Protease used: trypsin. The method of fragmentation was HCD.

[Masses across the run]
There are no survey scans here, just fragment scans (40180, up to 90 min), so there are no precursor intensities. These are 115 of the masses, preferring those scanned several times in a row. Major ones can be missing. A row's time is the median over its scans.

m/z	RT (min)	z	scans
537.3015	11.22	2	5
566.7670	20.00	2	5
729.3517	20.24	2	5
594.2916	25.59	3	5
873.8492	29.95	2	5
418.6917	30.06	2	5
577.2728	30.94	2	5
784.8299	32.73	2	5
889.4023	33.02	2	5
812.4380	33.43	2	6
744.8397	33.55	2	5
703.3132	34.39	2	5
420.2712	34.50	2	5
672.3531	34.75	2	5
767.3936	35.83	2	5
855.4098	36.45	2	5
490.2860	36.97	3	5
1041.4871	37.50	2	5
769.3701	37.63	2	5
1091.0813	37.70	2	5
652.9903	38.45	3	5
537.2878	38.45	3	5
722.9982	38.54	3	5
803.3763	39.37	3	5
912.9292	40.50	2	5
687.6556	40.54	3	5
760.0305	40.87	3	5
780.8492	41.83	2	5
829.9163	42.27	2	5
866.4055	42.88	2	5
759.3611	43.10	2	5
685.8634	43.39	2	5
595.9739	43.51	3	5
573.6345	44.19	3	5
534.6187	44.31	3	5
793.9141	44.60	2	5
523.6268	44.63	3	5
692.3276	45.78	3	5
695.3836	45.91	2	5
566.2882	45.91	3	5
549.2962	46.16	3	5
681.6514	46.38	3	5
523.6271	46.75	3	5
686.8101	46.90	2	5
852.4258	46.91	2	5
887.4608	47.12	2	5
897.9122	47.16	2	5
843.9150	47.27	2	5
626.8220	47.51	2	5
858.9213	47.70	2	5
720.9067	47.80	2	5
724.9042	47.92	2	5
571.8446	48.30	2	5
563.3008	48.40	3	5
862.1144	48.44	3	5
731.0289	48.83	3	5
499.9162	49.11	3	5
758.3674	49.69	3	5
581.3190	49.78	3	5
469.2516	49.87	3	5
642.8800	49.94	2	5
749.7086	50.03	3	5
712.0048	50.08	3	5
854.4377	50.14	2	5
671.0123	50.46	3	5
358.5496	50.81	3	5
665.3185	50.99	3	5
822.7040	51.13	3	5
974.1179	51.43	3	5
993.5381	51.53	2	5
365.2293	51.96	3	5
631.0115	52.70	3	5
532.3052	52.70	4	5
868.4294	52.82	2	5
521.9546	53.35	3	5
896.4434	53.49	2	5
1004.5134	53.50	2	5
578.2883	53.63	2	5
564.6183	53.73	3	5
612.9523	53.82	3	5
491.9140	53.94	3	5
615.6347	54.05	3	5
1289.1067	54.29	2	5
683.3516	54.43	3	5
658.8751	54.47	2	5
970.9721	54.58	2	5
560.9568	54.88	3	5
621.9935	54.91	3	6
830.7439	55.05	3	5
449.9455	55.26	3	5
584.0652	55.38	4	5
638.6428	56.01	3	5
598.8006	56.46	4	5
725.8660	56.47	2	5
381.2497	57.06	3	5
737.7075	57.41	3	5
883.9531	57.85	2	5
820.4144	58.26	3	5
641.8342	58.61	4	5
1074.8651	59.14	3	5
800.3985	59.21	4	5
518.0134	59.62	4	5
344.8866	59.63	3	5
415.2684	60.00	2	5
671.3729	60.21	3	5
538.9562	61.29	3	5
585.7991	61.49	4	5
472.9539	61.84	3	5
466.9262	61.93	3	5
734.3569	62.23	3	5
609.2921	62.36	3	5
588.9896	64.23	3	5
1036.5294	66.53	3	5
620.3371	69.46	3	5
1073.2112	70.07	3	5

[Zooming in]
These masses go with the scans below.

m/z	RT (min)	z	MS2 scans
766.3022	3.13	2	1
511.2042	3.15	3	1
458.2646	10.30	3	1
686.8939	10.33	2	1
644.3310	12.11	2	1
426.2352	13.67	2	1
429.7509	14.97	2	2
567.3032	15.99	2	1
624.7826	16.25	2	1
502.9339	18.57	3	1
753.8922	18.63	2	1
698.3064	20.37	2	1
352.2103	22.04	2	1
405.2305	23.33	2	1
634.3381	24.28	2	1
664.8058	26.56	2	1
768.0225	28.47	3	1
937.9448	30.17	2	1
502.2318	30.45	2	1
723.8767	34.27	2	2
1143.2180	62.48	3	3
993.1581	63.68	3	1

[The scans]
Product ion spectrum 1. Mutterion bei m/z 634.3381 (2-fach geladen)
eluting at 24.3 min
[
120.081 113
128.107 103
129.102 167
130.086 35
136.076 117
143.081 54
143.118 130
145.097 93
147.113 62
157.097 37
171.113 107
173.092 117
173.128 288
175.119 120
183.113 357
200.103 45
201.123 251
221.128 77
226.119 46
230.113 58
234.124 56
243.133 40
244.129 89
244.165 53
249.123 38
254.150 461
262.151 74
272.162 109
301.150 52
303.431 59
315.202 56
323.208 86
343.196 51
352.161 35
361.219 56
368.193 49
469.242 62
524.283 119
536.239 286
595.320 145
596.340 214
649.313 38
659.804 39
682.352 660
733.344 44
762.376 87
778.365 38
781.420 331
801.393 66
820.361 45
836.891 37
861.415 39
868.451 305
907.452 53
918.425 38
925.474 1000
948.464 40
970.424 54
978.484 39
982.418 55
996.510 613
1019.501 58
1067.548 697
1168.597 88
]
Proposed peptide: VTAAGSVSAYVSR
Reliability: 99%
Assignments:
925.474: y9
1067.548: y11
682.352: y6
996.510: y10
254.150: b3-H2O
183.113: b2-H2O
781.420: y7
868.451: y8
173.128: a2
201.123: b2
595.320: y5
175.119: y1
524.283: y4
136.076: Y immonium
173.092: TA internal
272.162: b3
145.097: TA-CO internal
244.129: TAA internal
1168.597: y12
262.151: y2
469.242: b6-H2O
361.219: y3
315.202: a4
143.081: AA internal
244.165: a3
907.452: b10
301.150: TAAG internal
343.196: b4
226.119: TAA-H2O internal
200.103: AAG internal

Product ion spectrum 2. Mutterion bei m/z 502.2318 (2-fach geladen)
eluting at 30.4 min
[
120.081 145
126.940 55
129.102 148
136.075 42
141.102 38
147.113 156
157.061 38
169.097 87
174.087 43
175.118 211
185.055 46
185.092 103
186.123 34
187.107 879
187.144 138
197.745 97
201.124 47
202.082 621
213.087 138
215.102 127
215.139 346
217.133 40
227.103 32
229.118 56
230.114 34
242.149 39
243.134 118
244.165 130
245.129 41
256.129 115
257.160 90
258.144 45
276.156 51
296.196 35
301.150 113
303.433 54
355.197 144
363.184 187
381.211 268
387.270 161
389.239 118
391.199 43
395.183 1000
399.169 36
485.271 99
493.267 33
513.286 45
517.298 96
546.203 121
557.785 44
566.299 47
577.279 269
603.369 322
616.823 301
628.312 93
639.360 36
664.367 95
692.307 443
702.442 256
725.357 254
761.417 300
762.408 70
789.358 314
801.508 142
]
Proposed peptide: DVPDWM[Oxidation]PK
Reliability: 99%
Assignments:
395.183: y6²⁺
187.107: a2
692.307: y5
789.358: y6
577.279: y4
725.357: y6-CH4SO
363.184: y6-CH4SO²⁺
147.113: y1
129.102: y1-H2O
244.165: y2
215.102: b2
546.203: PDWM[Oxidation] internal
628.312: y5-CH4SO
391.199: y3
399.169: PDW internal

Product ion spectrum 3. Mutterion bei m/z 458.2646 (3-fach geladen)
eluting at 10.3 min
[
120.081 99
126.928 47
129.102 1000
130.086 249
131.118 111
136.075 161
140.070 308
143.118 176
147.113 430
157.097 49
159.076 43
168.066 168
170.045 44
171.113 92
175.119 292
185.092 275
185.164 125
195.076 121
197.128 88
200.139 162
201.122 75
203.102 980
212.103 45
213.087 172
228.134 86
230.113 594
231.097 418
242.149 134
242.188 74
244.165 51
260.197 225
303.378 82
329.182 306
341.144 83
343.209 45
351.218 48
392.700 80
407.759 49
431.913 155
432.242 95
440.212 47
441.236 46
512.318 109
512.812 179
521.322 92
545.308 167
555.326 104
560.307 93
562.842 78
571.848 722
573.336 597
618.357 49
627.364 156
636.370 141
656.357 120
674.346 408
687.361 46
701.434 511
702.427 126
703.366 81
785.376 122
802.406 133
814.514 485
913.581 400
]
Proposed peptide: TETQVIKGQQLK
Reliability: 99%
Assignments:
129.102: y1-H2O
203.102: a2
571.848: y10²⁺
573.336: y5
230.113: TQ internal
701.434: y6
814.514: y7
147.113: y1
231.097: b2
913.581: y8
329.182: TQV internal
130.086: y1-NH3
260.197: y2
512.812: y9-NH3²⁺
213.087: b2-H2O
200.139: QV-CO internal
627.364: y11-H2O²⁺
636.370: y11²⁺
242.149: QL internal
521.322: y9²⁺
228.134: QV internal
562.842: y10-H2O²⁺
242.188: y2-H2O
407.759: y7²⁺
351.218: y6²⁺
212.103: TQ-H2O internal

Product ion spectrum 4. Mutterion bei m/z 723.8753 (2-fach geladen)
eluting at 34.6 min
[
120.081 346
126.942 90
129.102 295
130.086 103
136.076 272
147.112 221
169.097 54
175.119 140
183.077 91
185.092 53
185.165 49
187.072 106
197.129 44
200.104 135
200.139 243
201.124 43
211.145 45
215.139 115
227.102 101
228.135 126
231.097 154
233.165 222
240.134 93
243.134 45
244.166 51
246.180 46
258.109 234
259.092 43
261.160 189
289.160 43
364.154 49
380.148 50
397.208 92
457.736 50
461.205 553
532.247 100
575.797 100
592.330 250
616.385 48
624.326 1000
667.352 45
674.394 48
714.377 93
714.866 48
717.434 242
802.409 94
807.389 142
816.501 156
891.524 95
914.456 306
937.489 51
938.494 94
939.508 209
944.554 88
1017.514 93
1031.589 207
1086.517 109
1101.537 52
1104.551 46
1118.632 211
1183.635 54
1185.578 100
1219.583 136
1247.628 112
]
Proposed peptide: ADAASSQVTTLLNR
Reliability: 90%
Assignments:
717.434: y6
258.109: b3
1118.632: y10
1031.589: y9
816.501: y7
175.119: y1
187.072: b2
944.554: y8
714.866: precursor-H2O²⁺
616.385: y5
289.160: y2

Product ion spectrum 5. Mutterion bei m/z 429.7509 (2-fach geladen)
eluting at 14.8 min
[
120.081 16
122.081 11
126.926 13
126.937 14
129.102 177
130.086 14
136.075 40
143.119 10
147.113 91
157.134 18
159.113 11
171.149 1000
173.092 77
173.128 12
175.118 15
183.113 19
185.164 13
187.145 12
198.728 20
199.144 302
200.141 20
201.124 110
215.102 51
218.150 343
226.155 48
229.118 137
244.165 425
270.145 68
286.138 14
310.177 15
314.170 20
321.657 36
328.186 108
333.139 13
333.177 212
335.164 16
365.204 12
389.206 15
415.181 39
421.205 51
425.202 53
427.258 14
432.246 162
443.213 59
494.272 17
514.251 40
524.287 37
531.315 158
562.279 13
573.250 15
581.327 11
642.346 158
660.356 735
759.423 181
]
Proposed peptide: VVEVVDAK
Reliability: 99%
Assignments:
171.149: a2
660.356: y6
218.150: y2
199.144: b2
333.177: y3
759.423: y7
129.102: y1-H2O
432.246: y4
531.315: y5
642.346: y6-H2O
229.118: VE internal
201.124: y2-NH3
328.186: b3
147.113: y1
443.213: EVVD internal
215.102: VD internal
314.170: VVD internal
200.141: y2-H2O
310.177: b3-H2O
130.086: y1-NH3
427.258: b4
286.138: VDA internal

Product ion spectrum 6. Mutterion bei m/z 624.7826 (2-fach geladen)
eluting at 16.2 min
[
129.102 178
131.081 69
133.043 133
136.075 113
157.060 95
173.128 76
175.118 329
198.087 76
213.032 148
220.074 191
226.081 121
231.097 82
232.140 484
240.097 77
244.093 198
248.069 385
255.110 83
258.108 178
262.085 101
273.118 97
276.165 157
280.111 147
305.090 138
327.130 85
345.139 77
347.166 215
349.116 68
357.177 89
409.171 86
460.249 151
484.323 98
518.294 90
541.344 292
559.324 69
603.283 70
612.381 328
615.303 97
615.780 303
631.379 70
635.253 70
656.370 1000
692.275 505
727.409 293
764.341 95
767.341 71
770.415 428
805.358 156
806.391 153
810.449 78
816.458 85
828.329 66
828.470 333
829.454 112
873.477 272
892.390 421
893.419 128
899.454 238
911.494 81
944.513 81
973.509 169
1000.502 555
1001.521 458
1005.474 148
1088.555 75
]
Proposed peptide: QDISIGNGC[Carbamidomethyl]ER
Reliability: 90%
Assignments:
692.275: y6
892.390: y8
175.118: y1
615.780: precursor-H2O²⁺
244.093: b2
805.358: y7
1005.474: y9
133.043: C(cam) immonium
226.081: b2-H2O
357.177: b3
635.253: y5

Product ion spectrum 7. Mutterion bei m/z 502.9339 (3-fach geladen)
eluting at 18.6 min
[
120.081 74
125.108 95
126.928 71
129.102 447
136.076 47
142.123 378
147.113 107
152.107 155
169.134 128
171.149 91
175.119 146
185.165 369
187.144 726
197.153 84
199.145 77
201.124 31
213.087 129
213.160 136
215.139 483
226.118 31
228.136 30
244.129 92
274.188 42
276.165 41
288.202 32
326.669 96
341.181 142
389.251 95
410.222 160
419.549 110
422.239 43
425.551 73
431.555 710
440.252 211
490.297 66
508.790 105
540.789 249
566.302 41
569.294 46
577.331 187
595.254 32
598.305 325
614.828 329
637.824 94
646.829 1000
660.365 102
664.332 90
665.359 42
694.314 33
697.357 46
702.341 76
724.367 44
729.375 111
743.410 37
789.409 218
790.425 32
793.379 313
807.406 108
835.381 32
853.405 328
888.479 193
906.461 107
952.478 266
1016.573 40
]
Proposed peptide: LTPDKVEM[Oxidation]STLTR
Reliability: 99%
Assignments:
646.829: y11²⁺
187.144: a2
431.555: y11³⁺
215.139: b2
614.828: y11-CH4SO²⁺
853.405: y7
598.305: y10²⁺
952.478: y8
540.789: y9²⁺
789.409: y7-CH4SO
440.252: PDKV internal
888.479: y8-CH4SO
577.331: y5
175.119: y1
341.181: PDK internal
508.790: y9-CH4SO²⁺
660.365: y6-CH4SO
389.251: y3
637.824: y11-H2O²⁺
490.297: y4
569.294: PDKVE internal
697.357: y12²⁺
724.367: y6
665.359: y12-CH4SO²⁺
566.302: y10-CH4SO²⁺
276.165: y2
1016.573: y9-CH4SO

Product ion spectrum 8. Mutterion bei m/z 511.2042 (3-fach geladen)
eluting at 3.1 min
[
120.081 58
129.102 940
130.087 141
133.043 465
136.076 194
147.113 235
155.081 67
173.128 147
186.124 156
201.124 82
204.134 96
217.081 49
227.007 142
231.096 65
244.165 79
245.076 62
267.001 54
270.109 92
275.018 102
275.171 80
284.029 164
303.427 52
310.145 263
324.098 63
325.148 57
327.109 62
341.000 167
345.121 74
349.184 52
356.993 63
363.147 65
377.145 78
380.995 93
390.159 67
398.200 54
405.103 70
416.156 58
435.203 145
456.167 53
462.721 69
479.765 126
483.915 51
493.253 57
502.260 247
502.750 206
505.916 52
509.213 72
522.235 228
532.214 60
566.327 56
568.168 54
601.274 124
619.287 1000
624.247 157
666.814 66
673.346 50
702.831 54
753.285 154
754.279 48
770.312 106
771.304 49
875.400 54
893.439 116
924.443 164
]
Proposed peptide: GKYC[Carbamidomethyl]DEC[Carbamidomethyl]PSC[Carbamidomethyl]AGK
Reliability: 99%
Assignments:
619.287: y6
129.102: y1-H2O
133.043: C(cam) immonium
310.145: y6²⁺
147.113: y1
522.235: y5
136.076: Y immonium
624.247: b5
186.124: b2
753.285: b6
435.203: y4
130.087: y1-NH3
601.274: y6-H2O
204.134: y2
275.171: y3
377.145: b6²⁺
345.121: C[Carbamidomethyl]PS internal
509.213: b4
390.159: y7²⁺
327.109: C[Carbamidomethyl]PS-H2O internal
568.168: YC[Carbamidomethyl]DE internal
349.184: b3

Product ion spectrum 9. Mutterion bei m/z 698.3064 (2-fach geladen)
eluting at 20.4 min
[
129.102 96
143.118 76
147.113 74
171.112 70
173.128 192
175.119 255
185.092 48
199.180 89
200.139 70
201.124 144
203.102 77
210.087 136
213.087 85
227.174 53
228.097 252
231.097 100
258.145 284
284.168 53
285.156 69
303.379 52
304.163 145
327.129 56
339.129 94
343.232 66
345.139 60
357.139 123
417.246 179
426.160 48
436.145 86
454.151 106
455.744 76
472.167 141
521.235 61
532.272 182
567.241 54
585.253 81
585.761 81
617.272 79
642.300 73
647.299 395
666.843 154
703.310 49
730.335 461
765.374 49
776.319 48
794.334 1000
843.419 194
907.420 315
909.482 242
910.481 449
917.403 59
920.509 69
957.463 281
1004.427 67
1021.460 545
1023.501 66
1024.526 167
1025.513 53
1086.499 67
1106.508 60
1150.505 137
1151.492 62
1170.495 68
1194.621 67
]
Proposed peptide: GSTENIM[Oxidation]DDIER
Reliability: 99%
Assignments:
794.334: y6
1021.460: y8
730.335: y6-CH4SO
647.299: y5
907.420: y7
957.463: y8-CH4SO
175.119: y1
228.097: b3-H2O
843.419: y7-CH4SO
532.272: y4
417.246: y3
304.163: y2
472.167: b5-NH3
1150.505: y9
357.139: b4-H2O
231.097: TE internal
213.087: TE-H2O internal
585.253: b6-NH3
617.272: y10-H2O²⁺
203.102: TE-CO internal
1086.499: y9-CH4SO
1004.427: y8-NH3
345.139: TEN internal
327.129: TEN-H2O internal
567.241: y9-NH3²⁺
776.319: y6-H2O

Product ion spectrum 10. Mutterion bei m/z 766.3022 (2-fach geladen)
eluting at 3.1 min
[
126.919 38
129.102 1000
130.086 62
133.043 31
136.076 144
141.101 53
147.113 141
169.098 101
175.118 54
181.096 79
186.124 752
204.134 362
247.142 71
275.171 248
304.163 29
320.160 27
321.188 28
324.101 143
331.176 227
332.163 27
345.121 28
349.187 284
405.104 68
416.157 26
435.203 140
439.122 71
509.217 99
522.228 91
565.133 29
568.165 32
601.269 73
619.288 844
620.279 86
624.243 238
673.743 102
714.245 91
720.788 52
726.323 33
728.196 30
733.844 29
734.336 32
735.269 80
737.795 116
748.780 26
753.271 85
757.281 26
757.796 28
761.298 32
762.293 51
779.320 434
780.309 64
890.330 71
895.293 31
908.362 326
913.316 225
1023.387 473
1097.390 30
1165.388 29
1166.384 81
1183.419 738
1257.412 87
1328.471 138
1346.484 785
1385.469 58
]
Same neutral mass as scan 8, at another charge and at about the same time. Recurring here: that scan's b4, b5, y1, y2, y3, y4, y5 and y6.
Proposed peptide: GKYC[Carbamidomethyl]DEC[Carbamidomethyl]PSC[Carbamidomethyl]AGK
Reliability: 99%
Assignments:
129.102: y1-H2O
619.288: y6
1346.484: y11
186.124: b2
1183.419: y10
1023.387: y9
779.320: y7
204.134: y2
908.362: y8
349.187: b3
275.171: y3
624.243: b5
331.176: b3-H2O
913.316: b7
136.076: Y immonium
324.101: YC[Carbamidomethyl] internal
147.113: y1
435.203: y4
1328.471: b11
737.795: y12²⁺
673.743: y11²⁺
169.098: b2-NH3
509.217: b4
522.228: y5
1166.384: y10-NH3
735.269: b6-H2O
405.104: C[Carbamidomethyl]DE internal
130.086: y1-NH3
762.293: y7-NH3
133.043: C(cam) immonium
345.121: C[Carbamidomethyl]PS internal
757.796: precursor-NH3²⁺
321.188: a3
332.163: b3-NH3
416.157: PSC[Carbamidomethyl]A internal

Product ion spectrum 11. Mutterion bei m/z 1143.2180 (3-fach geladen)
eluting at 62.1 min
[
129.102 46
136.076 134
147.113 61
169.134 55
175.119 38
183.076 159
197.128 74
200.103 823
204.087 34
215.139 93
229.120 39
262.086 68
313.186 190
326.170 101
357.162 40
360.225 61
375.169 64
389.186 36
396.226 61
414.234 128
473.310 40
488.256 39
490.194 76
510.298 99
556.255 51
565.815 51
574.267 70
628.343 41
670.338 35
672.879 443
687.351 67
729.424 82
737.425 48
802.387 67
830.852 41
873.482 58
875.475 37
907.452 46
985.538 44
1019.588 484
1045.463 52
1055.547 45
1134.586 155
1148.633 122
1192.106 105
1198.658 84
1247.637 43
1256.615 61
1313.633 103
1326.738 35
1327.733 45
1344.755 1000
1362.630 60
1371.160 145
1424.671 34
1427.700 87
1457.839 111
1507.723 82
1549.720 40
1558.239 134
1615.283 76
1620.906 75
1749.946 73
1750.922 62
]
Proposed peptide: AQITC[Carbamidomethyl]LDNEDGTC[Carbamidomethyl]TVEYLPVEPGKYTINVK
Reliability: 99%
Assignments:
1344.755: y12
200.103: b2
1019.588: y9
672.879: y12²⁺
313.186: b3
183.076: b2-NH3
1134.586: y20²⁺
1371.160: y24²⁺
1558.239: y27²⁺
136.076: Y immonium
414.234: b4
1148.633: y10
1457.839: y13
1192.106: y21²⁺
1313.633: y23²⁺
326.170: PVE internal
510.298: y9²⁺
215.139: IT internal
1427.700: y25²⁺
729.424: y13²⁺
1507.723: y26²⁺
490.194: TC[Carbamidomethyl]LD internal
1620.906: y14
197.128: PV internal
1749.946: y15
574.267: b5
262.086: TC[Carbamidomethyl] internal
802.387: b7
687.351: b6
375.169: ITC[Carbamidomethyl] internal
360.225: y3
1256.615: y22²⁺
396.226: b4-H2O
147.113: y1
1362.630: y24-NH3²⁺
169.134: PV-CO internal
1045.463: b9
556.255: b5-H2O
565.815: y10-H2O²⁺
737.425: y6
129.102: y1-H2O
1327.733: y12-NH3
1055.547: y18²⁺
357.162: ITC[Carbamidomethyl]-H2O internal
1549.720: y27-NH3²⁺
473.310: y4
229.120: LD internal
488.256: ITC[Carbamidomethyl]L internal
875.475: y15²⁺
1326.738: y12-H2O

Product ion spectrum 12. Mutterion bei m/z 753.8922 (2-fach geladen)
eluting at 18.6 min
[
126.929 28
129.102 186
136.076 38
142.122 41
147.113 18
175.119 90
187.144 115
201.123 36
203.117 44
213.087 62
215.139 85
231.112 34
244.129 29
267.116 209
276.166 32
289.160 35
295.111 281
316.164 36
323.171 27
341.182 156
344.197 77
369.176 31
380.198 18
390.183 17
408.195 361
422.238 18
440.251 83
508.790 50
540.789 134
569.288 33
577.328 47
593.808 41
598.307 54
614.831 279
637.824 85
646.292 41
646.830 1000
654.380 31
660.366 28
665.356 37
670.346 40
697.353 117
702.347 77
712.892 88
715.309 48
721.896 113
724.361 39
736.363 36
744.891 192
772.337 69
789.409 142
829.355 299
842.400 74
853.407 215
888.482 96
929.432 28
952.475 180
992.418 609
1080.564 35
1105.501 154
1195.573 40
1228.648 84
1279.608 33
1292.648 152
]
Same neutral mass as scan 7, at another charge and at about the same time. Recurring here: that scan's y5, y6, y7, y8, y9²⁺, y10²⁺, y11²⁺ and y12²⁺.
Proposed peptide: LTPDKVEM[Oxidation]STLTR
Reliability: 99%
Assignments:
646.830: y11²⁺
614.831: y11-CH4SO²⁺
853.407: y7
744.891: precursor-H2O²⁺
952.475: y8
341.182: PDK internal
1292.648: y11
789.409: y7-CH4SO
540.789: y9²⁺
697.353: y12²⁺
187.144: a2
721.896: precursor-CH4SO²⁺
888.482: y8-CH4SO
175.119: y1
637.824: y11-H2O²⁺
215.139: b2
1228.648: y11-CH4SO
440.251: PDKV internal
598.307: y10²⁺
508.790: y9-CH4SO²⁺
577.328: y5
724.361: y6
665.356: y12-CH4SO²⁺
1080.564: y9
569.288: PDKVE internal
276.166: y2
654.380: b6
660.366: y6-CH4SO

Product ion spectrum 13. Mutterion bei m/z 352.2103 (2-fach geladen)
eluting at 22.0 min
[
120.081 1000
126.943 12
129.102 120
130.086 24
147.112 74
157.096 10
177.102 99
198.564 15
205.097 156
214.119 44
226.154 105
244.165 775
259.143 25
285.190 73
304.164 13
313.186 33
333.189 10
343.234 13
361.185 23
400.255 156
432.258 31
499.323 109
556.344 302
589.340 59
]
Proposed peptide: FGVGVPK
Reliability: 99%
Assignments:
120.081: F immonium
244.165: y2
556.344: y6
400.255: y4
205.097: b2
129.102: y1-H2O
499.323: y5
226.154: y2-H2O
177.102: a2
147.112: y1
214.119: GVG internal
313.186: GVGV internal
130.086: y1-NH3
361.185: b4
304.164: b3
343.234: y3
333.189: a4
157.096: GV internal

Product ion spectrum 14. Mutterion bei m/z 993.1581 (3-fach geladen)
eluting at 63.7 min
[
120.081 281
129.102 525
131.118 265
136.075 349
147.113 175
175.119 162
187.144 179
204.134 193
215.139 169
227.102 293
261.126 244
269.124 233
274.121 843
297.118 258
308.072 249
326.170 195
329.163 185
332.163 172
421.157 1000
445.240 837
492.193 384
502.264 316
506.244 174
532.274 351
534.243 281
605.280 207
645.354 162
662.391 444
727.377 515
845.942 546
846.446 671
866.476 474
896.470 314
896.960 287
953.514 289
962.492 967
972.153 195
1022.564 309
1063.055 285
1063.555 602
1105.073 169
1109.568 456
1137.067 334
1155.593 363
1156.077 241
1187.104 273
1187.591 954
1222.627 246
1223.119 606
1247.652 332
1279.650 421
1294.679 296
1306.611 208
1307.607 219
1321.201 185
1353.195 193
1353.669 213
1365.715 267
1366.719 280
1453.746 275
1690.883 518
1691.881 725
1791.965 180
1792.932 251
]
Proposed peptide: IC[Carbamidomethyl]M[Oxidation]LATM[Oxidation]GYITPEVAGKFPGYLSPSNK
Reliability: 99%
Assignments:
421.157: b3
962.492: y9
274.121: b2
445.240: y4
1691.881: y16 isotope
846.446: y16²⁺ isotope
1223.119: y23²⁺ isotope
1063.555: y20²⁺ isotope
845.942: y16²⁺
129.102: y1-H2O
1690.883: y16
1109.568: y10
492.193: C[Carbamidomethyl]M[Oxidation]LA internal
532.274: y5
136.075: Y immonium
896.470: y17²⁺
1294.679: y12
1063.055: y20²⁺
120.081: F immonium
534.243: b4
1366.719: y13 isotope
1187.104: y22²⁺
1365.715: y13
1222.627: y23²⁺
605.280: b5
326.170: PEV internal
147.113: y1
506.244: a4
332.163: M[Oxidation]LA internal
645.354: y6

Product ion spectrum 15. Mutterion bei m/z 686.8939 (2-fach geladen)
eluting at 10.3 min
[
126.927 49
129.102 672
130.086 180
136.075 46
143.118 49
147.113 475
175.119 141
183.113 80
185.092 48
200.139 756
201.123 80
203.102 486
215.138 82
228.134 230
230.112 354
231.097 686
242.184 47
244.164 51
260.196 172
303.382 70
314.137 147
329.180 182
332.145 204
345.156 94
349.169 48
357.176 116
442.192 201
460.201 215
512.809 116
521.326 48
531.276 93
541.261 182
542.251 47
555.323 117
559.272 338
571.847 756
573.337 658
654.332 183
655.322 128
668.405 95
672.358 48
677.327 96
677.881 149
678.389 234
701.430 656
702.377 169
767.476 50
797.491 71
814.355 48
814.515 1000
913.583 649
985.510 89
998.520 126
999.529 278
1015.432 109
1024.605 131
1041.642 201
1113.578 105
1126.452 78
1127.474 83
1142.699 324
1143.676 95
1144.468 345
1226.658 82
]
The same neutral mass as scan 3, in a different charge state and at about the same time. Recurring here: that scan's y1, y2, y5, y6, y7, y8, y9²⁺ and y10²⁺.
Proposed peptide: TETQVIKGQQLK
Reliability: 99%
Assignments:
814.515: y7
200.139: QV-CO internal
571.847: y10²⁺
231.097: b2
129.102: y1-H2O
573.337: y5
701.430: y6
913.583: y8
203.102: a2
147.113: y1
230.112: TQ internal
559.272: b5
1142.699: y10
228.134: QV internal
460.201: b4
332.145: b3
442.192: b4-H2O
1041.642: y9
329.180: TQV internal
541.261: b5-H2O
130.086: y1-NH3
260.196: y2
314.137: b3-H2O
1024.605: y9-NH3
512.809: y9-NH3²⁺
531.276: a5
797.491: y7-NH3
521.326: y9²⁺
672.358: b6
242.184: y2-H2O
542.251: b5-NH3

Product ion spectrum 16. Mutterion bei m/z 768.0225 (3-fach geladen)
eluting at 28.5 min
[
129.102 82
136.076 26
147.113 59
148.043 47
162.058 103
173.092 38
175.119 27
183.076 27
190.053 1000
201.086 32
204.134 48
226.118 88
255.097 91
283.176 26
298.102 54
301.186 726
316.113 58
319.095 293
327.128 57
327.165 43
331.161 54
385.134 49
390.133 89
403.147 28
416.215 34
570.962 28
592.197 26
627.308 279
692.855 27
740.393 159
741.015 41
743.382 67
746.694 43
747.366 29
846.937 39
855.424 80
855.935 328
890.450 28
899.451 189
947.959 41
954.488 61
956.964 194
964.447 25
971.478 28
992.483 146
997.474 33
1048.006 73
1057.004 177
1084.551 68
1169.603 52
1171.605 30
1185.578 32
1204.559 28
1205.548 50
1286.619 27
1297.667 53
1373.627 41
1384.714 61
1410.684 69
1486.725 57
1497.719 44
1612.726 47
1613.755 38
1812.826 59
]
Proposed peptide: [Acetyl]-M[Oxidation]EADSPQTSGASKVDLPNDPGK
Reliability: 99%
Assignments:
190.053: b1
301.186: y3
855.935: y17²⁺
319.095: b2
627.308: y6
956.964: y19²⁺
899.451: y18²⁺
1057.004: y21²⁺
740.393: y7
992.483: y20²⁺
162.058: a1
255.097: b2-CH4SO
390.133: b3
226.118: PQ internal
129.102: y1-H2O
855.424: y8
1048.006: y21-H2O²⁺
743.382: y15²⁺
1384.714: y14
954.488: y9
147.113: y1
316.113: EAD internal
327.128: PND internal
298.102: EAD-H2O internal
1297.667: y13
204.134: y2
327.165: PQT internal
947.959: y19-H2O²⁺
846.937: y17-H2O²⁺
173.092: EA-CO internal
416.215: y4
201.086: EA internal
403.147: EADS internal
890.450: y18-H2O²⁺
692.855: y14²⁺
183.076: EA-H2O internal
283.176: y3-H2O
592.197: b5

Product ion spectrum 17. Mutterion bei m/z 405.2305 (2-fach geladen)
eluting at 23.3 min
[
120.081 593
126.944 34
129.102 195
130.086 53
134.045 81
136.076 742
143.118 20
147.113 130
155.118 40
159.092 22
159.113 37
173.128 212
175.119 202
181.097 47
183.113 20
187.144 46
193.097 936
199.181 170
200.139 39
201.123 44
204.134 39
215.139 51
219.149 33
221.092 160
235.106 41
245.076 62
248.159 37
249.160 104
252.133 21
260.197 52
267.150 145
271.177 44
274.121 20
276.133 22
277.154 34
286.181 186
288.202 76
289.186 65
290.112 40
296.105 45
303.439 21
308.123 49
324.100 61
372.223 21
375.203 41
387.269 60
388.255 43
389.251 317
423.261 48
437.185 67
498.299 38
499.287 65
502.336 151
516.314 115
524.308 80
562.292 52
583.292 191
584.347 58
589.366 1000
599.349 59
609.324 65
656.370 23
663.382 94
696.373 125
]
Proposed peptide: GYSITIR
Reliability: 80%
Assignments:
589.366: y5
193.097: a2
136.076: Y immonium
389.251: y3
173.128: SI-CO internal
175.119: y1
286.181: y5-H2O²⁺
221.092: b2
502.336: y4
288.202: y2
215.139: IT internal
308.123: b3
187.144: IT-CO internal
201.123: SI internal
271.177: y2-NH3
290.112: b3-H2O
372.223: y3-NH3
183.113: SI-H2O internal

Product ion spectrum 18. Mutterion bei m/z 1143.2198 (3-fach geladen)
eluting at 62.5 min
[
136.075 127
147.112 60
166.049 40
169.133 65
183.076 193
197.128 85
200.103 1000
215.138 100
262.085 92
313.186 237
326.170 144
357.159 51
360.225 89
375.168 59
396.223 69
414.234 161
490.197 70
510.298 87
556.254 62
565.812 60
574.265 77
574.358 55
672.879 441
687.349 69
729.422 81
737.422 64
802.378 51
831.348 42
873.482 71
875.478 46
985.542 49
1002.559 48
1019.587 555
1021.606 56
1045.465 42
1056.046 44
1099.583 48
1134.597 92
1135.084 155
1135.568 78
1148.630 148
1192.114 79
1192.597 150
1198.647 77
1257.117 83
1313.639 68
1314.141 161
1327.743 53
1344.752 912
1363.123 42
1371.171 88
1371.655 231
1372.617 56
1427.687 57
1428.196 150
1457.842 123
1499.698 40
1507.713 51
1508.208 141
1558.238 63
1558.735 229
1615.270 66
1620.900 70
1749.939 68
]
The same precursor as scan 11 and at about the same time. The peaks in common include scan 11's y14, y15, y15²⁺, y20²⁺, y23²⁺, y25²⁺, y26²⁺ and y27²⁺.
Proposed peptide: AQITC[Carbamidomethyl]LDNEDGTC[Carbamidomethyl]TVEYLPVEPGKYTINVK
Reliability: 99%
Assignments:
200.103: b2
1344.752: y12
1019.587: y9
672.879: y12²⁺
313.186: b3
183.076: b2-NH3
414.234: b4
1314.141: y23²⁺ isotope
1428.196: y25²⁺ isotope
1148.630: y10
326.170: PVE internal
1508.208: y26²⁺ isotope
136.075: Y immonium
1457.842: y13
215.138: IT internal
262.085: TC[Carbamidomethyl] internal
1134.597: y20²⁺
360.225: y3
510.298: y9²⁺
197.128: PV internal
729.422: y13²⁺
574.265: b5
490.197: TC[Carbamidomethyl]LD internal
1620.900: y14
396.223: b4-H2O
687.349: b6
1749.939: y15
1313.639: y23²⁺
169.133: PV-CO internal
737.422: y6
1558.238: y27²⁺
556.254: b5-H2O
147.112: y1
565.812: y10-H2O²⁺
375.168: ITC[Carbamidomethyl] internal
1427.687: y25²⁺
574.358: y5
1327.743: y12-NH3
802.378: b7
1507.713: y26²⁺
357.159: ITC[Carbamidomethyl]-H2O internal
1002.559: y9-NH3
875.478: y15²⁺
1045.465: b9

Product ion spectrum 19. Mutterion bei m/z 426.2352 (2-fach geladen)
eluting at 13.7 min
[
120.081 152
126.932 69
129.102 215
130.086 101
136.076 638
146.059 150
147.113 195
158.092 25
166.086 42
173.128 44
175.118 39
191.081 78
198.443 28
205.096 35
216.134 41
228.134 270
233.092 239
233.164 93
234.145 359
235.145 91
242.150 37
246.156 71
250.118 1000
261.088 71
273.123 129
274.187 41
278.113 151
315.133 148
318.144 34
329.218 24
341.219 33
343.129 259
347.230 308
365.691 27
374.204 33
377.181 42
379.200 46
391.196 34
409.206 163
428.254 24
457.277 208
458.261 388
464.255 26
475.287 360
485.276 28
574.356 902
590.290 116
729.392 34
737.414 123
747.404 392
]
Proposed peptide: NYVQLSK
Reliability: 99%
Assignments:
250.118: a2
574.356: y5
136.076: Y immonium
458.261: y4-NH3
475.287: y4
234.145: y2
347.230: y3
228.134: VQ internal
129.102: y1-H2O
457.277: y4-H2O
147.113: y1
278.113: b2
737.414: y6
130.086: y1-NH3
261.088: b2-NH3
377.181: b3
216.134: y2-H2O
242.150: QL internal
391.196: YVQ internal
341.219: VQL internal
329.218: y3-H2O

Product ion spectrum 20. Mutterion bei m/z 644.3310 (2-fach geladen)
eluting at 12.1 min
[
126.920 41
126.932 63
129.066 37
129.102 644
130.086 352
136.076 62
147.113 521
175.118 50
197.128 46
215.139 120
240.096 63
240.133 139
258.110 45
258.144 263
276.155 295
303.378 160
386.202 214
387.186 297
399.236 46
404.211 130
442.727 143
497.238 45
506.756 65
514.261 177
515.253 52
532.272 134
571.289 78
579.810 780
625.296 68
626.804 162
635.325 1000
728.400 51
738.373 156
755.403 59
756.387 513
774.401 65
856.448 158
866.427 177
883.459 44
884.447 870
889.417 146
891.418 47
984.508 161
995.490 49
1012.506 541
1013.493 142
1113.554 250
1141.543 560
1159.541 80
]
Proposed peptide: ELRDELQQEK
Reliability: 99%
Assignments:
635.325: precursor-H2O²⁺
884.447: b7
579.810: y9²⁺
129.102: y1-H2O
1141.543: b9
1012.506: b8
147.113: y1
756.387: b6
130.086: y1-NH3
387.186: y3-NH3
276.155: y2
258.144: y2-H2O
1113.554: a9
386.202: y3-H2O
866.427: b7-H2O
514.261: b4
984.508: a8
856.448: a7
738.373: b6-H2O
889.417: y7
442.727: b7²⁺
532.272: y4
404.211: y3
215.139: a2
625.296: b5-H2O
506.756: b8²⁺
774.401: y6
240.096: QE-H2O internal
515.253: y4-NH3
995.490: b8-NH3
399.236: b3
497.238: b4-NH3
258.110: QE internal

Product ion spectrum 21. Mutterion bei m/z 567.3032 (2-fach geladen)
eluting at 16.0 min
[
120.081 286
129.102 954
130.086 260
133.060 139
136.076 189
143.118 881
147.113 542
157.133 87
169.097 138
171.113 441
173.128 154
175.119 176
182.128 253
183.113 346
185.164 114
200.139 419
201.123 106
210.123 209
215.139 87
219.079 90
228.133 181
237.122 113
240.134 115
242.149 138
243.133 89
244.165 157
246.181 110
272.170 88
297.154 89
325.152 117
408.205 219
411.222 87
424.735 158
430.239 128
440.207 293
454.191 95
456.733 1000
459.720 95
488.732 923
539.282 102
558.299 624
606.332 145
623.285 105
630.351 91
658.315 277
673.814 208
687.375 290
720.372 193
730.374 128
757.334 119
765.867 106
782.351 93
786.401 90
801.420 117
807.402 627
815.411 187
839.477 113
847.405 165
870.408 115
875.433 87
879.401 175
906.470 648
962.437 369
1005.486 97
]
Proposed peptide: QVVSNSC[Carbamidomethyl]LVK
Reliability: 99%
Assignments:
129.102: y1-H2O
906.470: y8
807.402: y7
558.299: precursor-H2O²⁺
147.113: y1
200.139: a2
130.086: y1-NH3
210.123: b2-H2O
720.372: y6
228.133: b2
606.332: y5
757.334: b7-H2O
870.408: b8-H2O
246.181: y2

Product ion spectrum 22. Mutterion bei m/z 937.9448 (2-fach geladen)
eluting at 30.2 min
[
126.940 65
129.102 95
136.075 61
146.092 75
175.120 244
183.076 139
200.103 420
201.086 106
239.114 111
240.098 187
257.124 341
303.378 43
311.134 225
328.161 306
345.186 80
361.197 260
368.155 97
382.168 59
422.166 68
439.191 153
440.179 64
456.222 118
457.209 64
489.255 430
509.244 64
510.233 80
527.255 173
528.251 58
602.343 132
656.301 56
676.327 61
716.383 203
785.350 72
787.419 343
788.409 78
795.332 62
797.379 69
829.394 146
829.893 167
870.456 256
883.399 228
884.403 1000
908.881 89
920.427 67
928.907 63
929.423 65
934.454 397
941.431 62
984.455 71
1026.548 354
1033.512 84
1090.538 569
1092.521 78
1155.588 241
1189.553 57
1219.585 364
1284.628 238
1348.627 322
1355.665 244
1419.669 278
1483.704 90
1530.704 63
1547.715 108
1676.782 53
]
Proposed peptide: AQQQAEEGVM[Oxidation]ANIQWR
Reliability: 99%
Assignments:
1090.538: y9
489.255: y3
200.103: b2
934.454: y7
1219.585: y10
1026.548: y9-CH4SO
787.419: y6
257.124: QQ internal
1348.627: y11
328.161: b3
1419.669: y12
361.197: y2
870.456: y7-CH4SO
175.120: y1
1355.665: y12-CH4SO
1155.588: y10-CH4SO
1284.628: y11-CH4SO
311.134: b3-NH3
716.383: y5
527.255: b5
829.893: y14-H2O²⁺ isotope
439.191: b4-NH3
829.394: y14-H2O²⁺
183.076: b2-NH3
602.343: y4
456.222: b4
1547.715: y13
201.086: AE internal
1033.512: y8
510.233: b5-NH3
785.350: b7
929.423: precursor-NH3²⁺
509.244: b5-H2O
1530.704: y13-NH3
941.431: b9
656.301: b6

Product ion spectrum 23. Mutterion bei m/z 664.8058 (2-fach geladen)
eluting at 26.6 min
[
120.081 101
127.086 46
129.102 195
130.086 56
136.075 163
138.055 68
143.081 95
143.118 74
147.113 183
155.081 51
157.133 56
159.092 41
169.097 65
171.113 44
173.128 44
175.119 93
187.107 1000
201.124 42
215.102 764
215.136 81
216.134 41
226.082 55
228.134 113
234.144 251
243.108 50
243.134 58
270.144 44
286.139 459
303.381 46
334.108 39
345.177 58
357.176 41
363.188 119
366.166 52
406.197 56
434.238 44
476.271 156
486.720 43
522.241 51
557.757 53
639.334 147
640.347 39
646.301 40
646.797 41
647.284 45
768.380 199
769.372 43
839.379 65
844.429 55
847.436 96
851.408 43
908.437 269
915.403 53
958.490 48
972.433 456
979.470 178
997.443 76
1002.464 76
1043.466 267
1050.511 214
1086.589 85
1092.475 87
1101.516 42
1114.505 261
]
Proposed peptide: DVAAGM[Oxidation]EYLESK
Reliability: 99%
Assignments:
187.107: a2
215.102: b2
286.139: b3
972.433: y8
908.437: y8-CH4SO
1043.466: y9
1114.505: y10
234.144: y2
1050.511: y10-CH4SO
768.380: y6
129.102: y1-H2O
147.113: y1
979.470: y9-CH4SO
136.075: Y immonium
476.271: y4
639.334: y5
363.188: y3
143.081: AA internal
215.136: LE-CO internal
143.118: VA-CO internal
243.134: LE internal
345.177: y3-H2O
406.197: EYL internal
130.086: y1-NH3
915.403: y7
557.757: y10²⁺
522.241: y9²⁺
171.113: VA internal
851.408: y7-CH4SO
486.720: y8²⁺
216.134: y2-H2O
357.176: b4
334.108: GM[Oxidation]E internal

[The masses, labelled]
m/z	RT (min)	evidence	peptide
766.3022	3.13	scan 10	GKYC[Carbamidomethyl]DEC[Carbamidomethyl]PSC[Carbamidomethyl]AGK
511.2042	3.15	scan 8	GKYC[Carbamidomethyl]DEC[Carbamidomethyl]PSC[Carbamidomethyl]AGK
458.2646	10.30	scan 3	TETQVIKGQQLK
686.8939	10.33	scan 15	TETQVIKGQQLK
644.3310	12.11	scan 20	ELRDELQQEK
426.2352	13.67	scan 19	NYVQLSK
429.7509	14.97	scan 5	VVEVVDAK
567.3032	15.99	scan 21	QVVSNSC[Carbamidomethyl]LVK
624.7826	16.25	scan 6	QDISIGNGC[Carbamidomethyl]ER
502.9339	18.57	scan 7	LTPDKVEM[Oxidation]STLTR
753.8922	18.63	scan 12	LTPDKVEM[Oxidation]STLTR
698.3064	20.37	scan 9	GSTENIM[Oxidation]DDIER
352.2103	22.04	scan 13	FGVGVPK
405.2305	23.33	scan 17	GYSITIR (uncertain)
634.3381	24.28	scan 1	VTAAGSVSAYVSR
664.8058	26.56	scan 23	DVAAGM[Oxidation]EYLESK
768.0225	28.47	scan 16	[Acetyl]-M[Oxidation]EADSPQTSGASKVDLPNDPGK
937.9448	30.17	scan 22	AQQQAEEGVM[Oxidation]ANIQWR
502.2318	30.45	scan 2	DVPDWM[Oxidation]PK
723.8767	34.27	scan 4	ADAASSQVTTLLNR
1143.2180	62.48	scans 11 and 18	AQITC[Carbamidomethyl]LDNEDGTC[Carbamidomethyl]TVEYLPVEPGKYTINVK
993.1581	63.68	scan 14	IC[Carbamidomethyl]M[Oxidation]LATM[Oxidation]GYITPEVAGKFPGYLSPSNK